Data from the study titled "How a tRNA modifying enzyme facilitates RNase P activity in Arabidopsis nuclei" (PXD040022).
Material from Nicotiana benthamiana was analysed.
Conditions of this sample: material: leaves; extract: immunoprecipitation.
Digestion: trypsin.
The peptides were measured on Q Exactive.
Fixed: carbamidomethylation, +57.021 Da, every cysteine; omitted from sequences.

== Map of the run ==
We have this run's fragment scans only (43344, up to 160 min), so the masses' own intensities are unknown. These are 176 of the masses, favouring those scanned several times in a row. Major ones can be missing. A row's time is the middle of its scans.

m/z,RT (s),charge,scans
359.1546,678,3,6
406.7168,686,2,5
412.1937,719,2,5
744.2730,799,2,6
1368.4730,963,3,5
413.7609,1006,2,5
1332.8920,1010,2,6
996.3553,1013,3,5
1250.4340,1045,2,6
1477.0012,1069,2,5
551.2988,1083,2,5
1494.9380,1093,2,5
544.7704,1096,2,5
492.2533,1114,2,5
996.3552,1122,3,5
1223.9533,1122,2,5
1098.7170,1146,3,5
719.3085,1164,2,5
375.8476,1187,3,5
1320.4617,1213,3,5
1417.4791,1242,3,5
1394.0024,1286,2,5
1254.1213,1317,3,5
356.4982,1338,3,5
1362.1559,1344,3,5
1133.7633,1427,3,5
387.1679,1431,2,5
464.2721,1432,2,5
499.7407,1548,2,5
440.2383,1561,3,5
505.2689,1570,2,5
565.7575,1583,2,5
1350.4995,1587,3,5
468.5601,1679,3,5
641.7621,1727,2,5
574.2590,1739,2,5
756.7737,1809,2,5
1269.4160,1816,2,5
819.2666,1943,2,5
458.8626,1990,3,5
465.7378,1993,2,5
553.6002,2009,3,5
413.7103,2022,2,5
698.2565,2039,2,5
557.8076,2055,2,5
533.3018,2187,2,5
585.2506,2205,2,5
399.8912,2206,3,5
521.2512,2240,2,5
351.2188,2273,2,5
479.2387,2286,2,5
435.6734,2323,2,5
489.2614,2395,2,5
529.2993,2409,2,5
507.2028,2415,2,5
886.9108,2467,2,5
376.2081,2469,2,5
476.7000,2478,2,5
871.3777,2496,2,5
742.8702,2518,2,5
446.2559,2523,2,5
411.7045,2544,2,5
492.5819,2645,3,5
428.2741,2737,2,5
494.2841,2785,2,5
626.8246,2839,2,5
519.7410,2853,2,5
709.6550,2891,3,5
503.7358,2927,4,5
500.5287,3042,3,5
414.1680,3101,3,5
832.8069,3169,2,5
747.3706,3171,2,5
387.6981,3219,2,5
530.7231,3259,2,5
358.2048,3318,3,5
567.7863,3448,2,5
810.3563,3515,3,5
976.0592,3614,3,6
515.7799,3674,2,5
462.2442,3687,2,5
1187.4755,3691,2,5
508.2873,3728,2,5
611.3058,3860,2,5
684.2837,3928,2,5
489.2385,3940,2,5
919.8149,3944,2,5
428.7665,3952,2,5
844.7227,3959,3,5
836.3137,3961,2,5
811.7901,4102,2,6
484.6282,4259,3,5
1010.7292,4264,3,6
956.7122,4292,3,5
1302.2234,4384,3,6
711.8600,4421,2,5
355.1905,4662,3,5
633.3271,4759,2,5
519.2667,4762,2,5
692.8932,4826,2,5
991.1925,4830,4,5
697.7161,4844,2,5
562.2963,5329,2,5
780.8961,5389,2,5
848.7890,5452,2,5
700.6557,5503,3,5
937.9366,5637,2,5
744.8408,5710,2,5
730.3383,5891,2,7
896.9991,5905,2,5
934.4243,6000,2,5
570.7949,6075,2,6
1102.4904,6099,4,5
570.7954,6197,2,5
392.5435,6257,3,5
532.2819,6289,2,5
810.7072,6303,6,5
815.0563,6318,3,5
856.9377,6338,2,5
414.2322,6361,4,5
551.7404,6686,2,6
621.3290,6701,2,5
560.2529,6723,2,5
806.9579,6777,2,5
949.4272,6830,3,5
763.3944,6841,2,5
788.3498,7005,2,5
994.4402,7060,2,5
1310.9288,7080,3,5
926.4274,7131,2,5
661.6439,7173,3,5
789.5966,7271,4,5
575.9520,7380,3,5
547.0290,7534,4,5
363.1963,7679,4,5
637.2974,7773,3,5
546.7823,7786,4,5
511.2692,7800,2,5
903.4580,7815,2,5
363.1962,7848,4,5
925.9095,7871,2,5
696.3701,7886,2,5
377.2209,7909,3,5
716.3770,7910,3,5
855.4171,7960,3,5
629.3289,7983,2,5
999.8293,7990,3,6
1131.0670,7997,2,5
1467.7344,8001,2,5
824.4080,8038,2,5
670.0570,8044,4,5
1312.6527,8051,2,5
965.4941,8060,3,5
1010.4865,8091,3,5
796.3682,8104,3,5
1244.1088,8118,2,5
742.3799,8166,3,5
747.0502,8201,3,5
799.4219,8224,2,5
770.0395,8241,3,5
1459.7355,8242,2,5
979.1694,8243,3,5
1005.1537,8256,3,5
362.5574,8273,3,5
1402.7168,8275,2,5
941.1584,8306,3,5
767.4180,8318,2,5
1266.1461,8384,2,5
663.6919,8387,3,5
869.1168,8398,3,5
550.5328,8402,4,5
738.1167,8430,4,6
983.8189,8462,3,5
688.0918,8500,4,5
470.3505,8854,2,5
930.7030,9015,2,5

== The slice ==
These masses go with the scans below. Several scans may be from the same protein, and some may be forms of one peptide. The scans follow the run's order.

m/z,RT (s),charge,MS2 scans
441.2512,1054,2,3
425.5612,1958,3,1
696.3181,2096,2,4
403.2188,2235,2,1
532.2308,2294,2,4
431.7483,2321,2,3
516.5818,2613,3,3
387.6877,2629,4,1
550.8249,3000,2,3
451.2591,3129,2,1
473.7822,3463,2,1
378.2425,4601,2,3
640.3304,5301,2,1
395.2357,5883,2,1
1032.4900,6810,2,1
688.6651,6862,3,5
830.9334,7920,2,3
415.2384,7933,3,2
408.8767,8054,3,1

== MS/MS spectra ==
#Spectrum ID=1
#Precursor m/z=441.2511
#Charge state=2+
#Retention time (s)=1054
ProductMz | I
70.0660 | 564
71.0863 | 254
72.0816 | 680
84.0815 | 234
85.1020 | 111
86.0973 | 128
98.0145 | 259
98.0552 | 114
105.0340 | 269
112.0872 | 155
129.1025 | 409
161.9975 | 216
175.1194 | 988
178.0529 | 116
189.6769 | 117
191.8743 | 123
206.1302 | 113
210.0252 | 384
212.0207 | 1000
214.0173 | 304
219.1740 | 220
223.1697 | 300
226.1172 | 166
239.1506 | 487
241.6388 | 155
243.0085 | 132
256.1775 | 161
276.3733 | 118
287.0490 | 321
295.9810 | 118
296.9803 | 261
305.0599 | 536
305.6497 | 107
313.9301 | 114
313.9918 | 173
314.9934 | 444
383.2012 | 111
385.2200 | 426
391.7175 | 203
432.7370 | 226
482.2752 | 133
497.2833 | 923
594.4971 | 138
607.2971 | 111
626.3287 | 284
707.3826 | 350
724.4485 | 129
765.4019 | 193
Likeliest peptide: VREPPQR [very high]
Fragment assignments: immonium P (70.0660); immonium V (72.0816); immonium R-NH3 (112.0872); y1 (175.1194); int. PQ (226.1172); b2-NH3 (239.1506); b4^2 (241.6388); b2 (256.1775); y3-NH3 (383.2012); b3 (385.2200); y6^2 (391.7175); parent-NH3^2 (432.7370); b4 (482.2752); y4 (497.2833); y5 (626.3287); b6 (707.3826); y6-NH3 (765.4019)

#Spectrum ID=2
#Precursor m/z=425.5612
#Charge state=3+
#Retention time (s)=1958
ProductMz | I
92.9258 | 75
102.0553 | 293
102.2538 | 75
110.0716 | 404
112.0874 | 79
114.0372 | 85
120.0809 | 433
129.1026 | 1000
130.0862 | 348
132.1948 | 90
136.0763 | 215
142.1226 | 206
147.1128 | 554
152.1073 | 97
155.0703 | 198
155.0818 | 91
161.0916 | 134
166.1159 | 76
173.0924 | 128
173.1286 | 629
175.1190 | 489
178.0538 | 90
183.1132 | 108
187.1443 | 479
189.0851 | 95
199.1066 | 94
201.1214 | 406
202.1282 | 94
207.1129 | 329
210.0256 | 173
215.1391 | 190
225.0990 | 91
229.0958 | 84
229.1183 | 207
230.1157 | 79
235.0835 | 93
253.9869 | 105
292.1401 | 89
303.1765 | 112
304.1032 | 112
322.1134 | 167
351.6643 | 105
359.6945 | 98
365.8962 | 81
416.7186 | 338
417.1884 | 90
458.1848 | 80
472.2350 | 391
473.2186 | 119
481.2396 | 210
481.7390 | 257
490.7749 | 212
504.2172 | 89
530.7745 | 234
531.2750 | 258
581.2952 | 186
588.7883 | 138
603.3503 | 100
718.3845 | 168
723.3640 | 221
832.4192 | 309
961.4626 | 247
Likeliest peptide: LTVENDTAKQR [very high]
Fragment assignments: immonium E (102.0553); immonium R-NH3 (112.0874); y1 (175.1190); a2 (187.1443); b2 (215.1391); y2 (303.1765); y6^2 (359.6945); y7^2 (416.7186); int. VEND (458.1848); y8-H2O^2 (472.2350); y8^2 (481.2396); y9^2 (530.7745); y9^2 isotope (531.2750); y10^2 (581.2952); y5 (603.3503); y6 (718.3845); y7 (832.4192); y8 (961.4626)

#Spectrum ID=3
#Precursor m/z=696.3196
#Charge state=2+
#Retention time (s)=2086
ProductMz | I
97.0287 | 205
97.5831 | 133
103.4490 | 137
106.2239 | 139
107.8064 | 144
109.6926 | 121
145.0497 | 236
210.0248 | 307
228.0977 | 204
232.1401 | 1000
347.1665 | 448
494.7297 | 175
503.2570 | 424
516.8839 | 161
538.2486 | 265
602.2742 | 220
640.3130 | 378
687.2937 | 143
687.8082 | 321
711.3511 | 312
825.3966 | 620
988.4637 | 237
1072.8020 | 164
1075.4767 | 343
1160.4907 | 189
Likeliest peptide: STGASYNAHGVN[Deamidated]GR [very high]
Fragment assignments: b3-H2O (228.0977); y2 (232.1401); y3 (347.1665); y9^2 (494.7297); y5 (503.2570); y10^2 (538.2486); y12^2 (602.2742); y6 (640.3130); parent-NH3^2 (687.8082); y7 (711.3511); y8 (825.3966); y9 (988.4637); y10 (1075.4767); b12 (1160.4907)

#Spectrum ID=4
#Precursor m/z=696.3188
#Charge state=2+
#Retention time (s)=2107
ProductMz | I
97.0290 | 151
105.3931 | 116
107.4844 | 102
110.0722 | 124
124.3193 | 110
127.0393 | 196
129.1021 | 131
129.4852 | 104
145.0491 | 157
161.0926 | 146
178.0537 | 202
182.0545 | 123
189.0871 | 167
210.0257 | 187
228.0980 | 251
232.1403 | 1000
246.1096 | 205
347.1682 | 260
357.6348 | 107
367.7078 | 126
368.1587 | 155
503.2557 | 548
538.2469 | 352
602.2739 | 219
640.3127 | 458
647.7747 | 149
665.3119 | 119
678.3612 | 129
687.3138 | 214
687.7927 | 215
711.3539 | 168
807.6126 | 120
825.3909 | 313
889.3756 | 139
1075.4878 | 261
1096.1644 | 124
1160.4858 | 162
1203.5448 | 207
Same precursor as scan 3 and at about the same time. Shared peaks include scan 3's y3, y5, y6, y7, y8, y10, y10^2 and y12^2.
Likeliest peptide: STGASYNAHGVN[Deamidated]GR [very high]
Fragment assignments: immonium H (110.0722); a2 (161.0926); b2 (189.0871); b3-H2O (228.0980); y2 (232.1403); b3 (246.1096); y3 (347.1682); y5 (503.2557); y10^2 (538.2469); y12^2 (602.2739); y6 (640.3127); parent-H2O^2 (687.3138); parent-NH3^2 (687.7927); y7 (711.3539); y8 (825.3909); b9 (889.3756); y10 (1075.4878); b12 (1160.4858); y12 (1203.5448)

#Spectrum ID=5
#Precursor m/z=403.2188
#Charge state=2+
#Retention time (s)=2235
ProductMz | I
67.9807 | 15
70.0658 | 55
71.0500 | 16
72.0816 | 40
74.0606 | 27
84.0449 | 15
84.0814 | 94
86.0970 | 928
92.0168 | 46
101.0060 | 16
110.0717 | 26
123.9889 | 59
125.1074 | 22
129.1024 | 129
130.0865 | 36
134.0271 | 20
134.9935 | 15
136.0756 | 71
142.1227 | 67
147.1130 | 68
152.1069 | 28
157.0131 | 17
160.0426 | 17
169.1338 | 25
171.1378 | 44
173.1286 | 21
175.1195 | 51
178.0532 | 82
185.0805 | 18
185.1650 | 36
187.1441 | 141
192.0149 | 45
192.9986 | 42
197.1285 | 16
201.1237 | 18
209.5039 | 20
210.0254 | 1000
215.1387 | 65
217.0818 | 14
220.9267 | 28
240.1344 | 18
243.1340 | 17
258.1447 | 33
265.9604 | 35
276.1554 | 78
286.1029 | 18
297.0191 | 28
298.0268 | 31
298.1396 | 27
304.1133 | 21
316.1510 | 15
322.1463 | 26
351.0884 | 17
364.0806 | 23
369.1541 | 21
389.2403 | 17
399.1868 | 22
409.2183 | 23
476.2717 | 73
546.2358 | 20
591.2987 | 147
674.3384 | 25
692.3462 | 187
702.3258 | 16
Likeliest peptide: LTDISEK [low]; LTDSEIK [very low]; LTDSELK [very low]
Fragment assignments (top candidate): immonium T (74.0606); immonium E-H2O (84.0449); immonium K-NH3 (84.0814); immonium L/I (86.0970); y1-H2O (129.1024); y1-NH3 (130.0865); y1 (147.1130); int. IS-CO (173.1286); a2 (187.1441); b2-H2O (197.1285); int. IS (201.1237); b2 (215.1387); int. TD (217.0818); y2-H2O (258.1447); y2 (276.1554); int. DIS-H2O (298.1396); int. DIS (316.1510); y4 (476.2717); y5 (591.2987); y6-H2O (674.3384); y6 (692.3462)

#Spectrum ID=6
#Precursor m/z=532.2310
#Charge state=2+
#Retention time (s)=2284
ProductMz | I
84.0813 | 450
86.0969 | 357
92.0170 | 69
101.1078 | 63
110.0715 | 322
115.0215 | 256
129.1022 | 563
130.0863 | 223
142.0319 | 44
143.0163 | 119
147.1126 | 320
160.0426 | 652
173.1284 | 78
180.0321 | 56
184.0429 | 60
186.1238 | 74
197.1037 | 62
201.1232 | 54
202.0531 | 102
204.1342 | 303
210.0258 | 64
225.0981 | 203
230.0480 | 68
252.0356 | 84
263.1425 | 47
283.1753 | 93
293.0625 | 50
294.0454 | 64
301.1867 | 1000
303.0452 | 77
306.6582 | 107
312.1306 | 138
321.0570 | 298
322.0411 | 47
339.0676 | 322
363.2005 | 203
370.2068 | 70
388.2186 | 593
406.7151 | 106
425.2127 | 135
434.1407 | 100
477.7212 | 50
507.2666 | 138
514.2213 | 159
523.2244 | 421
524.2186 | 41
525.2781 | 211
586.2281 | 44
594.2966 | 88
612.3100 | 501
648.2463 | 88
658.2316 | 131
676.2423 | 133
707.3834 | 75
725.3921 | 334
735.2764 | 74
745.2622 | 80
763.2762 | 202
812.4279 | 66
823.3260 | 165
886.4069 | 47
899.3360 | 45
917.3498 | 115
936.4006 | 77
Likeliest peptide: unassigned

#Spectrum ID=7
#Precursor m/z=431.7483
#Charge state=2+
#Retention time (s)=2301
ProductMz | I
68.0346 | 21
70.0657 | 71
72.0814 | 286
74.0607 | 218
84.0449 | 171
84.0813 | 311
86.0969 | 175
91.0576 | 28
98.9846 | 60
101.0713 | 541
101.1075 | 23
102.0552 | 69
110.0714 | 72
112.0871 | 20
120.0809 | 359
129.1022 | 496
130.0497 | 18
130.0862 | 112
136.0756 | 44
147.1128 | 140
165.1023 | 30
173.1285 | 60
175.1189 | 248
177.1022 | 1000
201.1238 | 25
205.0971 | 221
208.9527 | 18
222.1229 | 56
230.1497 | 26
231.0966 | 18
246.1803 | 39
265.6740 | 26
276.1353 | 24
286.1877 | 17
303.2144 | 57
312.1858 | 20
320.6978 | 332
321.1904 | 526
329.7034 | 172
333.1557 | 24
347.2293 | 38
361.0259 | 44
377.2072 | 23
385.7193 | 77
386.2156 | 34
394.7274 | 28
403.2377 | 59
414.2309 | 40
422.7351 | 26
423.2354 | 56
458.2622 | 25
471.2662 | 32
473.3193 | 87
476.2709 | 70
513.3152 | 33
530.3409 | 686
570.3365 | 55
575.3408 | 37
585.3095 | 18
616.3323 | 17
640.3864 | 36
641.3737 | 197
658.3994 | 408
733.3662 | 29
Likeliest peptide: GFQGGIKR [very high]
Fragment assignments: immonium Q-NH3 (84.0449); immonium K-NH3 (84.0813); immonium L/I (86.0969); immonium Q (101.0713); immonium K (101.1075); immonium R-NH3 (112.0871); immonium F (120.0809); y1 (175.1189); a2 (177.1022); b2 (205.0971); y5^2 (265.6740); int. FQ (276.1353); y2-NH3 (286.1877); y2 (303.2144); y6-NH3^2 (321.1904); y6^2 (329.7034); b3 (333.1557); y7-NH3^2 (394.7274); y7^2 (403.2377); parent-NH3^2 (423.2354); y4 (473.3193); y5-NH3 (513.3152); y5 (530.3409); y6-NH3 (641.3737); y6 (658.3994)
Likely also present: TKKEETVETVK, 3+, precursor 431.24. Ions: y1 (147.1128); b2 (230.1497); y2 (246.1803); y3 (347.2293); y4 (476.2709); y5 (575.3408); b5 (616.3323)

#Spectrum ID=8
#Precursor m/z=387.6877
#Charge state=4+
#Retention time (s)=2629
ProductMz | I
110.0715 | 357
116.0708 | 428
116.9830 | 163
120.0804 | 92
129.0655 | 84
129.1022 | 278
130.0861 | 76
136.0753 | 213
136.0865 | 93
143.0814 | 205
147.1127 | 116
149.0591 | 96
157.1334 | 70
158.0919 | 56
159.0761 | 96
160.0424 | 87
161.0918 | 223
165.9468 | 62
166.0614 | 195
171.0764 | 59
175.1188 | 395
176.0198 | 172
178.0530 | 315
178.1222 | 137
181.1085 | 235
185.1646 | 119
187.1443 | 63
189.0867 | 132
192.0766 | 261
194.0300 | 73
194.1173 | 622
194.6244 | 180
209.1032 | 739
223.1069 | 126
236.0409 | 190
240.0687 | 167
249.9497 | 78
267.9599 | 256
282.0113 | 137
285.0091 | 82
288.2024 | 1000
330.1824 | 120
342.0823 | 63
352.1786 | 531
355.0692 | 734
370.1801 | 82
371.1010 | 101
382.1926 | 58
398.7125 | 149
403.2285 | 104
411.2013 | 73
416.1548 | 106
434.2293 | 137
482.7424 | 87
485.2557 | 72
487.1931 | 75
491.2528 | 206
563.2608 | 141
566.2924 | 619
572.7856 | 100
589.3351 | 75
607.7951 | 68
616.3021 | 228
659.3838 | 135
Likeliest peptide: STGASYNAHGVN[Deamidated]GRR [high]
Fragment assignments: immonium H (110.0715); y3^3 (130.0861); immonium Y (136.0753); y1-NH3 (158.0919); a2 (161.0918); b2-H2O (171.0764); y1 (175.1188); b2 (189.0867); y3^2 (194.6244); y6^2 (330.1824); y10^3 (382.1926); y7^2 (398.7125); y11^3 (411.2013); y8^2 (434.2293); y9-NH3^2 (482.7424); y4-H2O (485.2557); y9^2 (491.2528); y10^2 (572.7856); y11^2 (616.3021)

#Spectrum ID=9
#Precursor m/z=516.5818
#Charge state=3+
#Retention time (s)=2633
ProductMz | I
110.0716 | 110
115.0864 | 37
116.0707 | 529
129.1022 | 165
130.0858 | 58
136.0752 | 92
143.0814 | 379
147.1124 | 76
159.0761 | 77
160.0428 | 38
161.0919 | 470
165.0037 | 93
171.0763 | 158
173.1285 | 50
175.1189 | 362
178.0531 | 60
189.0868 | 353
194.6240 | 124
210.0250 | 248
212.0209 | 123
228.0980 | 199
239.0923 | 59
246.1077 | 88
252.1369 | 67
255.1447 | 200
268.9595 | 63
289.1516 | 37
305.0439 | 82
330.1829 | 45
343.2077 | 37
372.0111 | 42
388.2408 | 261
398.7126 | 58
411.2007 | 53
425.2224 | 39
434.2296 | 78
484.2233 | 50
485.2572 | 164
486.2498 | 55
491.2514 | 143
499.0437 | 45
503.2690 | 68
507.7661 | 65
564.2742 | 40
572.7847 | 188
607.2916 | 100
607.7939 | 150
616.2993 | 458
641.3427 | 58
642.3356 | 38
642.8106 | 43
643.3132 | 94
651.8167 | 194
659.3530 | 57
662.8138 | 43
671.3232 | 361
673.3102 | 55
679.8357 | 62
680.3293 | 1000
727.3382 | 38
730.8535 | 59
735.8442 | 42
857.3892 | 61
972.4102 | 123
The same neutral mass as scan 8, at another charge and at about the same time. Recurring here: that scan's y1, y3^2, y6^2, y7^2, y8^2, y9^2, y10^2 and y11^2.
Likeliest peptide: STGASYNAHGVN[Deamidated]GRR [very high]
Fragment assignments: immonium H (110.0716); immonium Y (136.0752); int. TG (159.0761); a2 (161.0919); b2-H2O (171.0763); y1 (175.1189); b2 (189.0868); y3^2 (194.6240); b3-H2O (228.0980); b3 (246.1077); y4^2 (252.1369); y6^2 (330.1829); y3 (388.2408); y7^2 (398.7126); y8^2 (434.2296); y4-H2O (485.2572); y9^2 (491.2514); y4 (503.2690); y10-NH3^2 (564.2742); y10^2 (572.7847); y11-H2O^2 (607.2916); y11-H2O^2 isotope (607.7939); y11^2 (616.2993); y6-NH3 (642.3356); y12-H2O^2 (642.8106); y12^2 (651.8167); y6 (659.3530); y13-H2O^2 (671.3232); y13^2 (680.3293); y14^2 (730.8535)

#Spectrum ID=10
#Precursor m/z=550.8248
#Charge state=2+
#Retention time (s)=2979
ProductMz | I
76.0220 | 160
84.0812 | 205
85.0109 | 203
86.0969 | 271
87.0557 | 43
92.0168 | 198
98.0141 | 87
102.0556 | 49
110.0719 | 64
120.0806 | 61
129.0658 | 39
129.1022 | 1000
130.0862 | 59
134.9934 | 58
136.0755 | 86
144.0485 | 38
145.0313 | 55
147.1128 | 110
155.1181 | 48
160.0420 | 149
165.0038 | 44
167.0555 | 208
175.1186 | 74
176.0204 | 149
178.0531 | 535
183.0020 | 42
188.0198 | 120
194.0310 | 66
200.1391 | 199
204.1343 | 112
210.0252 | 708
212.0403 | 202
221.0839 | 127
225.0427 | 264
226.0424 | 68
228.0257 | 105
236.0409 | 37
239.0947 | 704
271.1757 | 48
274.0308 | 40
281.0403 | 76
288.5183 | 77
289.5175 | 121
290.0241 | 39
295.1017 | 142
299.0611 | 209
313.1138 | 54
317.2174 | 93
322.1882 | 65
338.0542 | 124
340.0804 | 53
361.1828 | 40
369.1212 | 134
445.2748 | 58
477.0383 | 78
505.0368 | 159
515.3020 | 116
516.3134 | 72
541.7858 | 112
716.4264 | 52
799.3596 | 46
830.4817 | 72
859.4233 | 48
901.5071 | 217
Likeliest peptide: AKANSLAQLGK [very high]
Fragment assignments: immonium K-NH3 (84.0812); immonium L/I (86.0969); immonium N (87.0557); y1-H2O (129.1022); y1-NH3 (130.0862); y1 (147.1128); b2 (200.1391); y2 (204.1343); b3 (271.1757); y3 (317.2174); y4 (445.2748); y10^2 (515.3020); y5 (516.3134); y7 (716.4264); y9 (901.5071)

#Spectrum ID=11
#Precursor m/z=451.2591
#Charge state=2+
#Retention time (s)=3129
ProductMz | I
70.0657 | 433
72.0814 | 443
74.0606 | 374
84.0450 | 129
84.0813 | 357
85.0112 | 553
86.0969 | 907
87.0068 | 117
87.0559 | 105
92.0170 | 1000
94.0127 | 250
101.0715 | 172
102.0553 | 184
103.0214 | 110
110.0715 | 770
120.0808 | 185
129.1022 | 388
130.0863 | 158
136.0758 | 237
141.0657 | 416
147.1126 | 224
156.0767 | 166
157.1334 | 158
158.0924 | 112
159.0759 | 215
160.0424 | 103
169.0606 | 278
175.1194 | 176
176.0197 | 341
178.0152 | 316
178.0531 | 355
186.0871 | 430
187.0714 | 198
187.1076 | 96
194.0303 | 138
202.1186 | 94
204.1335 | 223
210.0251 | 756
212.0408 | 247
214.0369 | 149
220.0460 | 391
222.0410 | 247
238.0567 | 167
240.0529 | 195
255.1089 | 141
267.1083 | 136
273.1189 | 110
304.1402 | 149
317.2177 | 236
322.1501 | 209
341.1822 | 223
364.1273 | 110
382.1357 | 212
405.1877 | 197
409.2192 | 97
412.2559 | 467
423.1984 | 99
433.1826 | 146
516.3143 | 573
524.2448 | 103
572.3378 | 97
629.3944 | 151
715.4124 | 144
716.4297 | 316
Against scan 10, the neutral mass is about 199.13 Da lighter. Shared peaks include scan 10's y1, y2, y3, y5 and y7.
Likeliest peptide: ANSLAQLGK [very high]
Fragment assignments: immonium Q-NH3 (84.0450); immonium K-NH3 (84.0813); immonium L/I (86.0969); immonium N (87.0559); immonium Q (101.0715); y1-H2O (129.1022); y1-NH3 (130.0863); y1 (147.1126); a2 (158.0924); b2-NH3 (169.0606); b2 (186.0871); y2-NH3 (187.1076); y2 (204.1335); b3-H2O (255.1089); b3 (273.1189); y3 (317.2177); y5 (516.3143); y6 (629.3944); y7 (716.4297)

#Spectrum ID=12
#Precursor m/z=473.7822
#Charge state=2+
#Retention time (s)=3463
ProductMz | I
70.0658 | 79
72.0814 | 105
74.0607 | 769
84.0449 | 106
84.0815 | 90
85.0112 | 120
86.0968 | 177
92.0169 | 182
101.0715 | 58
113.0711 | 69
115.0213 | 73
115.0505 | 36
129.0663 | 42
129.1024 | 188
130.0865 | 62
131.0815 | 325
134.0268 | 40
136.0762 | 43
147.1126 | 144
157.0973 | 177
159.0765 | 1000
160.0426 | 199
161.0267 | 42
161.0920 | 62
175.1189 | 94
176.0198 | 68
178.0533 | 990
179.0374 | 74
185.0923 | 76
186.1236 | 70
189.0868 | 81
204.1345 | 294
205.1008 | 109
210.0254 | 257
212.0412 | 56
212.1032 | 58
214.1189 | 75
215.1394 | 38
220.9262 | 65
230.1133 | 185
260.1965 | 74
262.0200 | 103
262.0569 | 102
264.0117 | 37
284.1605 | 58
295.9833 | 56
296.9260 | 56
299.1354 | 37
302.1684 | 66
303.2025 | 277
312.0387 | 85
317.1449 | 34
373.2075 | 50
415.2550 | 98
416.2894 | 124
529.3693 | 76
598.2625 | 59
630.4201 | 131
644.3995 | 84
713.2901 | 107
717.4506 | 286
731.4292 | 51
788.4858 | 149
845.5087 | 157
Likeliest peptide: TGASTLIVGK [very high]
Fragment assignments: immonium V (72.0814); a1 (74.0607); immonium K-NH3 (84.0815); immonium L/I (86.0968); int. GA-CO (101.0715); int. GA (129.0663); y1-H2O (129.1024); y1-NH3 (130.0865); a2 (131.0815); y1 (147.1126); int. VG (157.0973); b2 (159.0765); int. ST-CO (161.0920); y2-H2O (186.1236); int. ST (189.0868); y2 (204.1345); b3-H2O (212.1032); int. TL (215.1394); b3 (230.1133); int. STL-H2O (284.1605); b4-H2O (299.1354); int. STL (302.1684); y3 (303.2025); b4 (317.1449); int. ASTL (373.2075); int. STLI (415.2550); y4 (416.2894); y5 (529.3693); y6 (630.4201); y7 (717.4506); y8 (788.4858); y9 (845.5087)

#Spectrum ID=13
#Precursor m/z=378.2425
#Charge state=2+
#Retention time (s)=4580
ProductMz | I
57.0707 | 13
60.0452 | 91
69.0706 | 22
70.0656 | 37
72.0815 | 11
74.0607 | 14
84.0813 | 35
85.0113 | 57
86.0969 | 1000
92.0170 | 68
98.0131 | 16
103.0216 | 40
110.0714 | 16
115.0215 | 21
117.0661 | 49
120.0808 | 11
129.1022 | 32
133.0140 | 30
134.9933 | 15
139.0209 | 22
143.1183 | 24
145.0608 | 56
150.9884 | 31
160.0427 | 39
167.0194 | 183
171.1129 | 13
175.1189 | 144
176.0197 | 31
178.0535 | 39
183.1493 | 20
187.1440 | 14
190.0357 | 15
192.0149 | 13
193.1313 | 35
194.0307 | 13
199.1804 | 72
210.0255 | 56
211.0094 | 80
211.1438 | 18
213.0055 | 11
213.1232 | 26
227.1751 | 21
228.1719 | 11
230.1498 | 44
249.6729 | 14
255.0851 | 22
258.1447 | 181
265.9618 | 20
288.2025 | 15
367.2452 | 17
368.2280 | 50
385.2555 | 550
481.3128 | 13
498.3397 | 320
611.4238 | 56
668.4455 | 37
Likeliest peptide: SGIIPLR [very high]
Fragment assignments: a1 (60.0452); immonium P (70.0656); immonium L/I (86.0969); a2 (117.0661); int. GI-CO (143.1183); b2 (145.0608); int. GI (171.1129); y1 (175.1189); int. IP-CO (183.1493); int. II-CO (199.1804); int. IP (211.1438); int. II (227.1751); a3 (230.1498); y4^2 (249.6729); b3 (258.1447); y2 (288.2025); y3-H2O (367.2452); y3-NH3 (368.2280); y3 (385.2555); y4-NH3 (481.3128); y4 (498.3397); y5 (611.4238); y6 (668.4455)

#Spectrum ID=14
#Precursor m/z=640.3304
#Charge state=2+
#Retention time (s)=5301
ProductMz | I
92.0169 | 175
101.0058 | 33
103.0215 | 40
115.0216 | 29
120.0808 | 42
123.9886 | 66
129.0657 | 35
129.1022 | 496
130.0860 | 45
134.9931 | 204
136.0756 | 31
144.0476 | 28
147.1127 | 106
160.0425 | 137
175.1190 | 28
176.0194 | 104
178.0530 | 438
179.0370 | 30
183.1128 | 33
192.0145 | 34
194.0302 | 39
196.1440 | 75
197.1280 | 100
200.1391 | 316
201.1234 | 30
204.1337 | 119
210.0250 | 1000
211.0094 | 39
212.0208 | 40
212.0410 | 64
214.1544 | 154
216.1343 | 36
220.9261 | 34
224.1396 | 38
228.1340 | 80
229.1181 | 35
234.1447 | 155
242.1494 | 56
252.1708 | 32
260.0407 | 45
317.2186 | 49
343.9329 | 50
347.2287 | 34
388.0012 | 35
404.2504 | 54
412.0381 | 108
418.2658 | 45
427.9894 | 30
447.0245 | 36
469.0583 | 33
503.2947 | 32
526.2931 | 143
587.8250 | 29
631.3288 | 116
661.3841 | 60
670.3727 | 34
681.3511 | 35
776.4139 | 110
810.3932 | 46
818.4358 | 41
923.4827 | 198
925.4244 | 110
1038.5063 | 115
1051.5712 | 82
Likeliest peptide: QILDENYSLGK [very high]
Fragment assignments: y1-H2O (129.1022); y1-NH3 (130.0860); immonium Y (136.0756); y1 (147.1127); y2 (204.1337); a2 (214.1544); b2-H2O (224.1396); b2 (242.1494); y3 (317.2186); y4 (404.2504); parent-H2O^2 (631.3288); y6 (681.3511); y7 (810.3932); y8 (925.4244); y9 (1038.5063)

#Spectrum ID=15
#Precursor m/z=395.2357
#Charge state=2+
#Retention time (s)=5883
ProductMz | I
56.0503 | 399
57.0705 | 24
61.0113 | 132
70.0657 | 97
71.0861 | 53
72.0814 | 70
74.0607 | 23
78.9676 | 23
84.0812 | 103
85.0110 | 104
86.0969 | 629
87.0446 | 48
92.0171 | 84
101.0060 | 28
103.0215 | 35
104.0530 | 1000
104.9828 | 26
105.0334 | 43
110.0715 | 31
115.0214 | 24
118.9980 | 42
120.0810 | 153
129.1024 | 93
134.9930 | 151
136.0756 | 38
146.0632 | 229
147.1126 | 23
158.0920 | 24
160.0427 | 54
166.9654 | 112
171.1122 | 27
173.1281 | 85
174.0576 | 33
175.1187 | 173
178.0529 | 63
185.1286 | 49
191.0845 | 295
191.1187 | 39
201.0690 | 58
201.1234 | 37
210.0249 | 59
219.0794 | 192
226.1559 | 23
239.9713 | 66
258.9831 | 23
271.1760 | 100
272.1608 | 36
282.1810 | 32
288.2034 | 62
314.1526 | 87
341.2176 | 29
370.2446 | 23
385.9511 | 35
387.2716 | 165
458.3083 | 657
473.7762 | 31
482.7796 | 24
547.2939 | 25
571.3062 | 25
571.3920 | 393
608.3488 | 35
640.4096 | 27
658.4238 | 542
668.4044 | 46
Likeliest peptide: MSIAVLR [very high]
Fragment assignments: immonium V (72.0814); immonium L/I (86.0969); immonium M (104.0530); y1-NH3 (158.0920); int. AV (171.1122); int. SI-CO (173.1281); y1 (175.1187); int. IA (185.1286); a2 (191.0845); b2-H2O (201.0690); int. SI (201.1234); b2 (219.0794); y2-NH3 (271.1760); int. SIA (272.1608); y2 (288.2034); b3-H2O (314.1526); y3-NH3 (370.2446); y3 (387.2716); y4 (458.3083); y5 (571.3920); y6-H2O (640.4096); y6 (658.4238)

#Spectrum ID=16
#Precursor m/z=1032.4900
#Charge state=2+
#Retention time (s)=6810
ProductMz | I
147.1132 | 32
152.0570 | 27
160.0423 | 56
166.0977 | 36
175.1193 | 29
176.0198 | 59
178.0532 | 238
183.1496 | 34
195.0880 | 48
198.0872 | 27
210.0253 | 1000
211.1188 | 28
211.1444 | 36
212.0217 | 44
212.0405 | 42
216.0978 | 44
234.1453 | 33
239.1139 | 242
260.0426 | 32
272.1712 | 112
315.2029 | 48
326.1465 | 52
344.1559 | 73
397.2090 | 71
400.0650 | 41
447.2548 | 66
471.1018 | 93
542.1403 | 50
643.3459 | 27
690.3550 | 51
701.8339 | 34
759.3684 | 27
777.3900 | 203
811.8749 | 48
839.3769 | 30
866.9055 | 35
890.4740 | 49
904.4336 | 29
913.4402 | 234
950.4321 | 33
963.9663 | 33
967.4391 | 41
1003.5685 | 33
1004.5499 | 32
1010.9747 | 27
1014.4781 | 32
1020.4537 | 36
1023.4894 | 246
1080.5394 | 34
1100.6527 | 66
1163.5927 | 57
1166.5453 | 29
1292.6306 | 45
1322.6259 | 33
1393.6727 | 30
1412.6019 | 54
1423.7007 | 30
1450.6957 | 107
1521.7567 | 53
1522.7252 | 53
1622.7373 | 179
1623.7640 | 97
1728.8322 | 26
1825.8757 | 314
Likeliest peptide: HTPGTFTNQLQTSYSEPR [very high]
Fragment assignments: y1 (175.1193); a2 (211.1188); b2 (239.1139); y2 (272.1712); int. TNQ-H2O (326.1465); int. TNQ (344.1559); y7 (839.3769); y16-H2O^2 (904.4336); y16^2 (913.4402); y8-NH3 (950.4321); y17^2 (963.9663); y8 (967.4391); parent-H2O^2 (1023.4894); y9 (1080.5394); y11 (1322.6259); y12 (1423.7007); y15 (1728.8322); y16 (1825.8757)

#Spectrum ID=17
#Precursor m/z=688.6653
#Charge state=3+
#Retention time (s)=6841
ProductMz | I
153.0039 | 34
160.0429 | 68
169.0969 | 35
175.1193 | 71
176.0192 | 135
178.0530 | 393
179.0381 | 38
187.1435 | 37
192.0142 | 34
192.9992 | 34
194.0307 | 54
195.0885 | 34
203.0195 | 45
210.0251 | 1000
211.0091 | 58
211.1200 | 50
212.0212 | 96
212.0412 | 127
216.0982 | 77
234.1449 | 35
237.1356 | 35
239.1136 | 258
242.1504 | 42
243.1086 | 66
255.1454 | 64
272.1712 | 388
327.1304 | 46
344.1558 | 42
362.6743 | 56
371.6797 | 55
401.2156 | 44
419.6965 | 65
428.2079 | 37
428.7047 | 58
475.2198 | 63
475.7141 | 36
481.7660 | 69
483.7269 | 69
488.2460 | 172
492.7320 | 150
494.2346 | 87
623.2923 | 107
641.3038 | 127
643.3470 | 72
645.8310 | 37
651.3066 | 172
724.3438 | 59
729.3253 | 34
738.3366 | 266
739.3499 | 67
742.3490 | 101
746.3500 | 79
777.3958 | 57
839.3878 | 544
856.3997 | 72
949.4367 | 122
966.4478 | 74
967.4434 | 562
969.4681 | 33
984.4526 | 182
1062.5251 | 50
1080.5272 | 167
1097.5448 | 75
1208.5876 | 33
Same neutral mass as scan 16, in a different charge state. Shared peaks include that scan's b2, y1, y2, y7, y8 and y9.
Likeliest peptide: HTPGTFTNQLQTSYSEPR [very high]
Fragment assignments: y1 (175.1193); a2 (211.1200); int. TN (216.0982); b2 (239.1136); int. QL (242.1504); int. NQ (243.1086); y2-NH3 (255.1454); y2 (272.1712); int. TNQ (344.1558); b7-H2O^2 (362.6743); b7^2 (371.6797); y3 (401.2156); b8-H2O^2 (419.6965); b8^2 (428.7047); y8-H2O^2 (475.2198); y8-NH3^2 (475.7141); b9-H2O^2 (483.7269); y4 (488.2460); b9^2 (492.7320); b5 (494.2346); b6-H2O (623.2923); b6 (641.3038); y5 (651.3066); b7-H2O (724.3438); y6 (738.3366); b7 (742.3490); y7 (839.3878); b8 (856.3997); y8-H2O (949.4367); b9-H2O (966.4478); y8 (967.4434); b9 (984.4526); y9-H2O (1062.5251); y9 (1080.5272); b10 (1097.5448); y10 (1208.5876)

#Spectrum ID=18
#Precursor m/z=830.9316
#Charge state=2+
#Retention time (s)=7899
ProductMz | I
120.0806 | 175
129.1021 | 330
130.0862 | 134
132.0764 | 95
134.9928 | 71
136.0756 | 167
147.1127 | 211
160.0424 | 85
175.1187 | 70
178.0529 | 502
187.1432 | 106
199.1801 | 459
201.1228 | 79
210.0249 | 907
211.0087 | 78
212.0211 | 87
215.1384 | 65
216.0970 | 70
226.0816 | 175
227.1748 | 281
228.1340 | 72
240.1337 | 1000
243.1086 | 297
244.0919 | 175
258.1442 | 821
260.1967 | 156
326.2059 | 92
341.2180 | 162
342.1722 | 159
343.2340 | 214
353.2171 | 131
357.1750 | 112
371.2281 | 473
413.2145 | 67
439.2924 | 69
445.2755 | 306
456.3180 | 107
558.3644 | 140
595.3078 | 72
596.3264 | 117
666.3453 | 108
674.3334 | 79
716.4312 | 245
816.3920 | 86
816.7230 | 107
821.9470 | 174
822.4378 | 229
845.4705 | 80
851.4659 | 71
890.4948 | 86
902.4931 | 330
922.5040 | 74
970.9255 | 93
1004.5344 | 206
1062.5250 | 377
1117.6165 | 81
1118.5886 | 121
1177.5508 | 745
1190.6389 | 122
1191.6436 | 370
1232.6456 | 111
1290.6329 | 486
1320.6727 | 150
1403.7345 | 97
Likeliest peptide: GSLLLDCGEGTLGQLK [high]; GSILLDCGEGTLGQLK [very low]
The sequence fits with Ile and with Leu.
Fragment assignments (top candidate): y1-H2O (129.1021); y1-NH3 (130.0862); y1 (147.1127); int. TL-CO (187.1432); int. LL-CO (199.1801); int. SL (201.1228); int. TL (215.1384); int. GEG-H2O (226.0816); int. LL (227.1748); b3-H2O (240.1337); int. GEG (244.0919); b3 (258.1442); y2 (260.1967); a4 (343.2340); b4-H2O (353.2171); b4 (371.2281); y4 (445.2755); y5 (558.3644); y7 (716.4312); b8 (816.3920); y8 (845.4705); y9 (902.4931); y10 (1062.5250); y11 (1177.5508); y12 (1290.6329)

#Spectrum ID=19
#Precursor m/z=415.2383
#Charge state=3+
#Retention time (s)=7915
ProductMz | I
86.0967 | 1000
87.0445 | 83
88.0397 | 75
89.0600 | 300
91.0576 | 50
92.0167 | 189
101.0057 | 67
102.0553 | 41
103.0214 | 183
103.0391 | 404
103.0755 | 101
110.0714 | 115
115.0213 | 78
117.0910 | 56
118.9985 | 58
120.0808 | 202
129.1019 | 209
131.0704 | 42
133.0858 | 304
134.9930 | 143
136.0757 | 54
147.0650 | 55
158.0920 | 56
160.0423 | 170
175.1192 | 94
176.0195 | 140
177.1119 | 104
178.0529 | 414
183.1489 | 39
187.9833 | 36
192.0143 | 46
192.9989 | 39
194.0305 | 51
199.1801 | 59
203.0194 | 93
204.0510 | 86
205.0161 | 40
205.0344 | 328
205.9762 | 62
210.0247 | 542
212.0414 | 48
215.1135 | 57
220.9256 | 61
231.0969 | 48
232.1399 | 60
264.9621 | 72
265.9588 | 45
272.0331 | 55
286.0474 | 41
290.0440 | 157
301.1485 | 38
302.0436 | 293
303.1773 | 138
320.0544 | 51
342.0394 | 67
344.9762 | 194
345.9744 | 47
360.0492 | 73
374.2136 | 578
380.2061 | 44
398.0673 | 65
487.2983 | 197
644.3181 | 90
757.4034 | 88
Likeliest peptide: GKDLTELIAAGR [low]; GKDITELIAAGR [low]
The sequence fits with Ile and with Leu.
Fragment assignments (top candidate): immonium L/I (86.0967); immonium D (88.0397); immonium E (102.0553); y1-NH3 (158.0920); y1 (175.1192); y2-NH3 (215.1135); y2 (232.1399); b3 (301.1485); y3 (303.1773); y4 (374.2136); y5 (487.2983); b6 (644.3181); b7 (757.4034)

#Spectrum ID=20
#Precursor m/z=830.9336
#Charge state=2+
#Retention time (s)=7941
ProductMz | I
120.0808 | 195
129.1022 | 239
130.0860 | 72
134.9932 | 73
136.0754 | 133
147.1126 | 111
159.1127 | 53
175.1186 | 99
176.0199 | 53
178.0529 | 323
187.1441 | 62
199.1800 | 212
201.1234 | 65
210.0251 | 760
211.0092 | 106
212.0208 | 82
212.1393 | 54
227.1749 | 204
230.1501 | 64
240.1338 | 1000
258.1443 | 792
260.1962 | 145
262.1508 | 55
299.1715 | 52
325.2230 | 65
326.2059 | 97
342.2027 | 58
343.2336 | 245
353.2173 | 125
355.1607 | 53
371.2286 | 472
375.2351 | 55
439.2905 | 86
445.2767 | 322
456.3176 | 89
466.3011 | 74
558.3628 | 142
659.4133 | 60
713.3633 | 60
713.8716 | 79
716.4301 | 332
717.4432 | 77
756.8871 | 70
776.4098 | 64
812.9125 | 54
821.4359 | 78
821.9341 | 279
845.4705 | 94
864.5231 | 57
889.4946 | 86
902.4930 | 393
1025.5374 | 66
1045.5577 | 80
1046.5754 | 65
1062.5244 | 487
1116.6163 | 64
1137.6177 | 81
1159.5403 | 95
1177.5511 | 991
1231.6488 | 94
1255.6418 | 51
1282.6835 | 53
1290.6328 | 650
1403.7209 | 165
The same precursor as scan 18. The peaks in common include that scan's y4, y5, y7, y8, y9, y10, y11 and y12.
Likeliest peptide: GSLLLDCGEGTLGQLK [high]; GSILLDCGEGTLGQLK [very low]
The sequence fits with Ile and with Leu.
Fragment assignments (top candidate): y1-H2O (129.1022); y1-NH3 (130.0860); y1 (147.1126); int. LL-CO (199.1800); int. SL (201.1234); int. LL (227.1749); a3 (230.1501); b3-H2O (240.1338); b3 (258.1443); y2 (260.1962); int. LGQ (299.1715); int. LLD (342.2027); a4 (343.2336); b4-H2O (353.2173); b4 (371.2286); y4 (445.2767); b5-H2O (466.3011); y5 (558.3628); y6 (659.4133); y7 (716.4301); parent-H2O^2 (821.9341); y8 (845.4705); y9 (902.4930); y10 (1062.5244); y11-H2O (1159.5403); y11 (1177.5511); y12 (1290.6328); y13 (1403.7209)

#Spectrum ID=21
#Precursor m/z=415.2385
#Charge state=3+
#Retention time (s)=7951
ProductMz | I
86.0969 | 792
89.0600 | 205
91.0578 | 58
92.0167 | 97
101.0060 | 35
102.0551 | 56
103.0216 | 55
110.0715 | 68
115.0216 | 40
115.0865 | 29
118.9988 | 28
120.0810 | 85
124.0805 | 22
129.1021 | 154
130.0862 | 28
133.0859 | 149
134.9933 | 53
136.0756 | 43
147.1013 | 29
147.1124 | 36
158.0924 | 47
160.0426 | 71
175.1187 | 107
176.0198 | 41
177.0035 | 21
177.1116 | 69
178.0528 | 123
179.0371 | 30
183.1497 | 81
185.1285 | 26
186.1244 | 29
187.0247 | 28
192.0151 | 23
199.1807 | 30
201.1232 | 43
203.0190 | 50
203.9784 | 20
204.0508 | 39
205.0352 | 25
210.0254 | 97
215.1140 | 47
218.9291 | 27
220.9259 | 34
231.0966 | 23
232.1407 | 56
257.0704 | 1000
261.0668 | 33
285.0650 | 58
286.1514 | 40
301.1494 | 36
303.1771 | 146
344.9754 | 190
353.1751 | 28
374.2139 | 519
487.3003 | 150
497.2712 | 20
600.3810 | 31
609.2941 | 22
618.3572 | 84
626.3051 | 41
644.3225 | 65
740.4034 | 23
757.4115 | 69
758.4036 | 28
Likeliest peptide: GKDLTELIAAGR [low]; GKDITELIAAGR [low]
The sequence fits with Ile and with Leu.
Fragment assignments (top candidate): immonium L/I (86.0969); immonium E (102.0551); y1-NH3 (158.0924); y1 (175.1187); b2 (186.1244); y2-NH3 (215.1140); y2 (232.1407); y3-NH3 (286.1514); b3 (301.1494); y3 (303.1771); y4 (374.2139); y5 (487.3003); b5-H2O (497.2712); y6 (600.3810); b6-H2O (626.3051); b6 (644.3225); b7 (757.4115)

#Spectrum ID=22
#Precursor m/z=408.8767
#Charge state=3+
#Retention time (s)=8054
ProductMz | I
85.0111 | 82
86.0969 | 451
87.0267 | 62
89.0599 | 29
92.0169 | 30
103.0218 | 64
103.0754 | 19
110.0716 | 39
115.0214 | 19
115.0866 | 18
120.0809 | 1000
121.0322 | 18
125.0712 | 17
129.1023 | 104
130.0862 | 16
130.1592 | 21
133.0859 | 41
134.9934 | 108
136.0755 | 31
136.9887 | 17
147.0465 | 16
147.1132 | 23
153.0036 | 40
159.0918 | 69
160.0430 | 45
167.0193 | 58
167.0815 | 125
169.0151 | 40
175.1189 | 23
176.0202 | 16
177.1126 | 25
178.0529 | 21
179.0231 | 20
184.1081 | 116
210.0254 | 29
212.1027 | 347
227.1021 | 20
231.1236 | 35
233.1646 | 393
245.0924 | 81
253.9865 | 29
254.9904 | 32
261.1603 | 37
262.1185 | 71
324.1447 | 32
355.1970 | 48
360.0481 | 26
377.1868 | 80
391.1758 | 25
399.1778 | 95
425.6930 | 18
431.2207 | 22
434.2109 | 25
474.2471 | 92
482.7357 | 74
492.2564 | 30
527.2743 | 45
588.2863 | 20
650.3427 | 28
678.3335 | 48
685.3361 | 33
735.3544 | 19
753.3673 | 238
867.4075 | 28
Likeliest peptide: FLPNPEKHWG [very high]
Fragment assignments: immonium L/I (86.0969); immonium H (110.0716); immonium F (120.0809); immonium W (159.0918); int. PN-CO (184.1081); int. PN (212.1027); int. PE (227.1021); a2 (233.1646); b2 (261.1603); y2 (262.1185); int. HW (324.1447); int. PEK (355.1970); y6^2 (377.1868); y3 (399.1778); y7-NH3^2 (425.6930); y7^2 (434.2109); y8^2 (482.7357); int. PEKH (492.2564); y4 (527.2743); int. PEKHW (678.3335); y6-H2O (735.3544); y6 (753.3673); y7 (867.4075)

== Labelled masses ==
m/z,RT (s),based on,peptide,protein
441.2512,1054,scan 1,VREPPQR,40S ribosomal protein S26 (A0A1U7W6Q8)
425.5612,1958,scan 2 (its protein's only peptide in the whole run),LTVENDTAKQR,RNA helicase (A0A1U7WAQ9) (rests on one peptide)
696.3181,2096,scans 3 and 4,STGASYNAHGVN[Deamidated]GR,Protein EXORDIUM-like 2 (A0A1U7V7E4)
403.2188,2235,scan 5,LTDISEK (uncertain),-
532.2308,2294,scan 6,unknown,-
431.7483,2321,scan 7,GFQGGIKR,RPL3
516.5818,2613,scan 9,STGASYNAHGVN[Deamidated]GRR,Protein EXORDIUM-like 2 (A0A1U7V7E4)
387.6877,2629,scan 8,STGASYNAHGVN[Deamidated]GRR,Protein EXORDIUM-like 2 (A0A1U7V7E4)
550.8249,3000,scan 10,AKANSLAQLGK,Fructose-bisphosphate aldolase (A0A1U7VNL8)
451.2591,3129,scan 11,ANSLAQLGK,Fructose-bisphosphate aldolase (A0A1U7VNL8)
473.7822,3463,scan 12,TGASTLIVGK,Protein EXORDIUM-like 2 (A0A1U7V7E4)
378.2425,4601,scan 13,SGIIPLR,RPL3
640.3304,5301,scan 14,QILDENYSLGK,Protein EXORDIUM-like 2 (A0A1U7V7E4)
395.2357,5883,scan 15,MSIAVLR,-
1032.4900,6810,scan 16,HTPGTFTNQLQTSYSEPR,Small ribosomal subunit protein uS2 (A0A1U7XTQ8)
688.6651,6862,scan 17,HTPGTFTNQLQTSYSEPR,Small ribosomal subunit protein uS2 (A0A1U7XTQ8)
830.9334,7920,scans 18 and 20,GSLLLDCGEGTLGQLK,-
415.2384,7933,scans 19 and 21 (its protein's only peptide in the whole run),GKDLTELIAAGR (I or L uncertain),60S acidic ribosomal protein P2-1-like (A0A1U7YND4) (rests on one peptide)
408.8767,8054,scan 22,FLPNPEKHWG,-

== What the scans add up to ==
- Scans 3, 4, 8, 9, 12 and 14: 4 peptides of Protein EXORDIUM-like 2 (LOC104213159, A0A1U7V7E4, Nicotiana sylvestris). These scans cover residues 98-118 and 270-284 of its 302 residues.
- Scans 7 and 13: 2 peptides of Large ribosomal subunit protein uL3c (RPL3, O80360, Nicotiana tabacum). These scans cover residues 114-120 and 161-168 of its 259 residues.
- Scans 10 and 11: 2 peptides of Fructose-bisphosphate aldolase (LOC104217906, A0A1U7VNL8, Nicotiana sylvestris). These scans cover residues 367-377 of its 398 residues.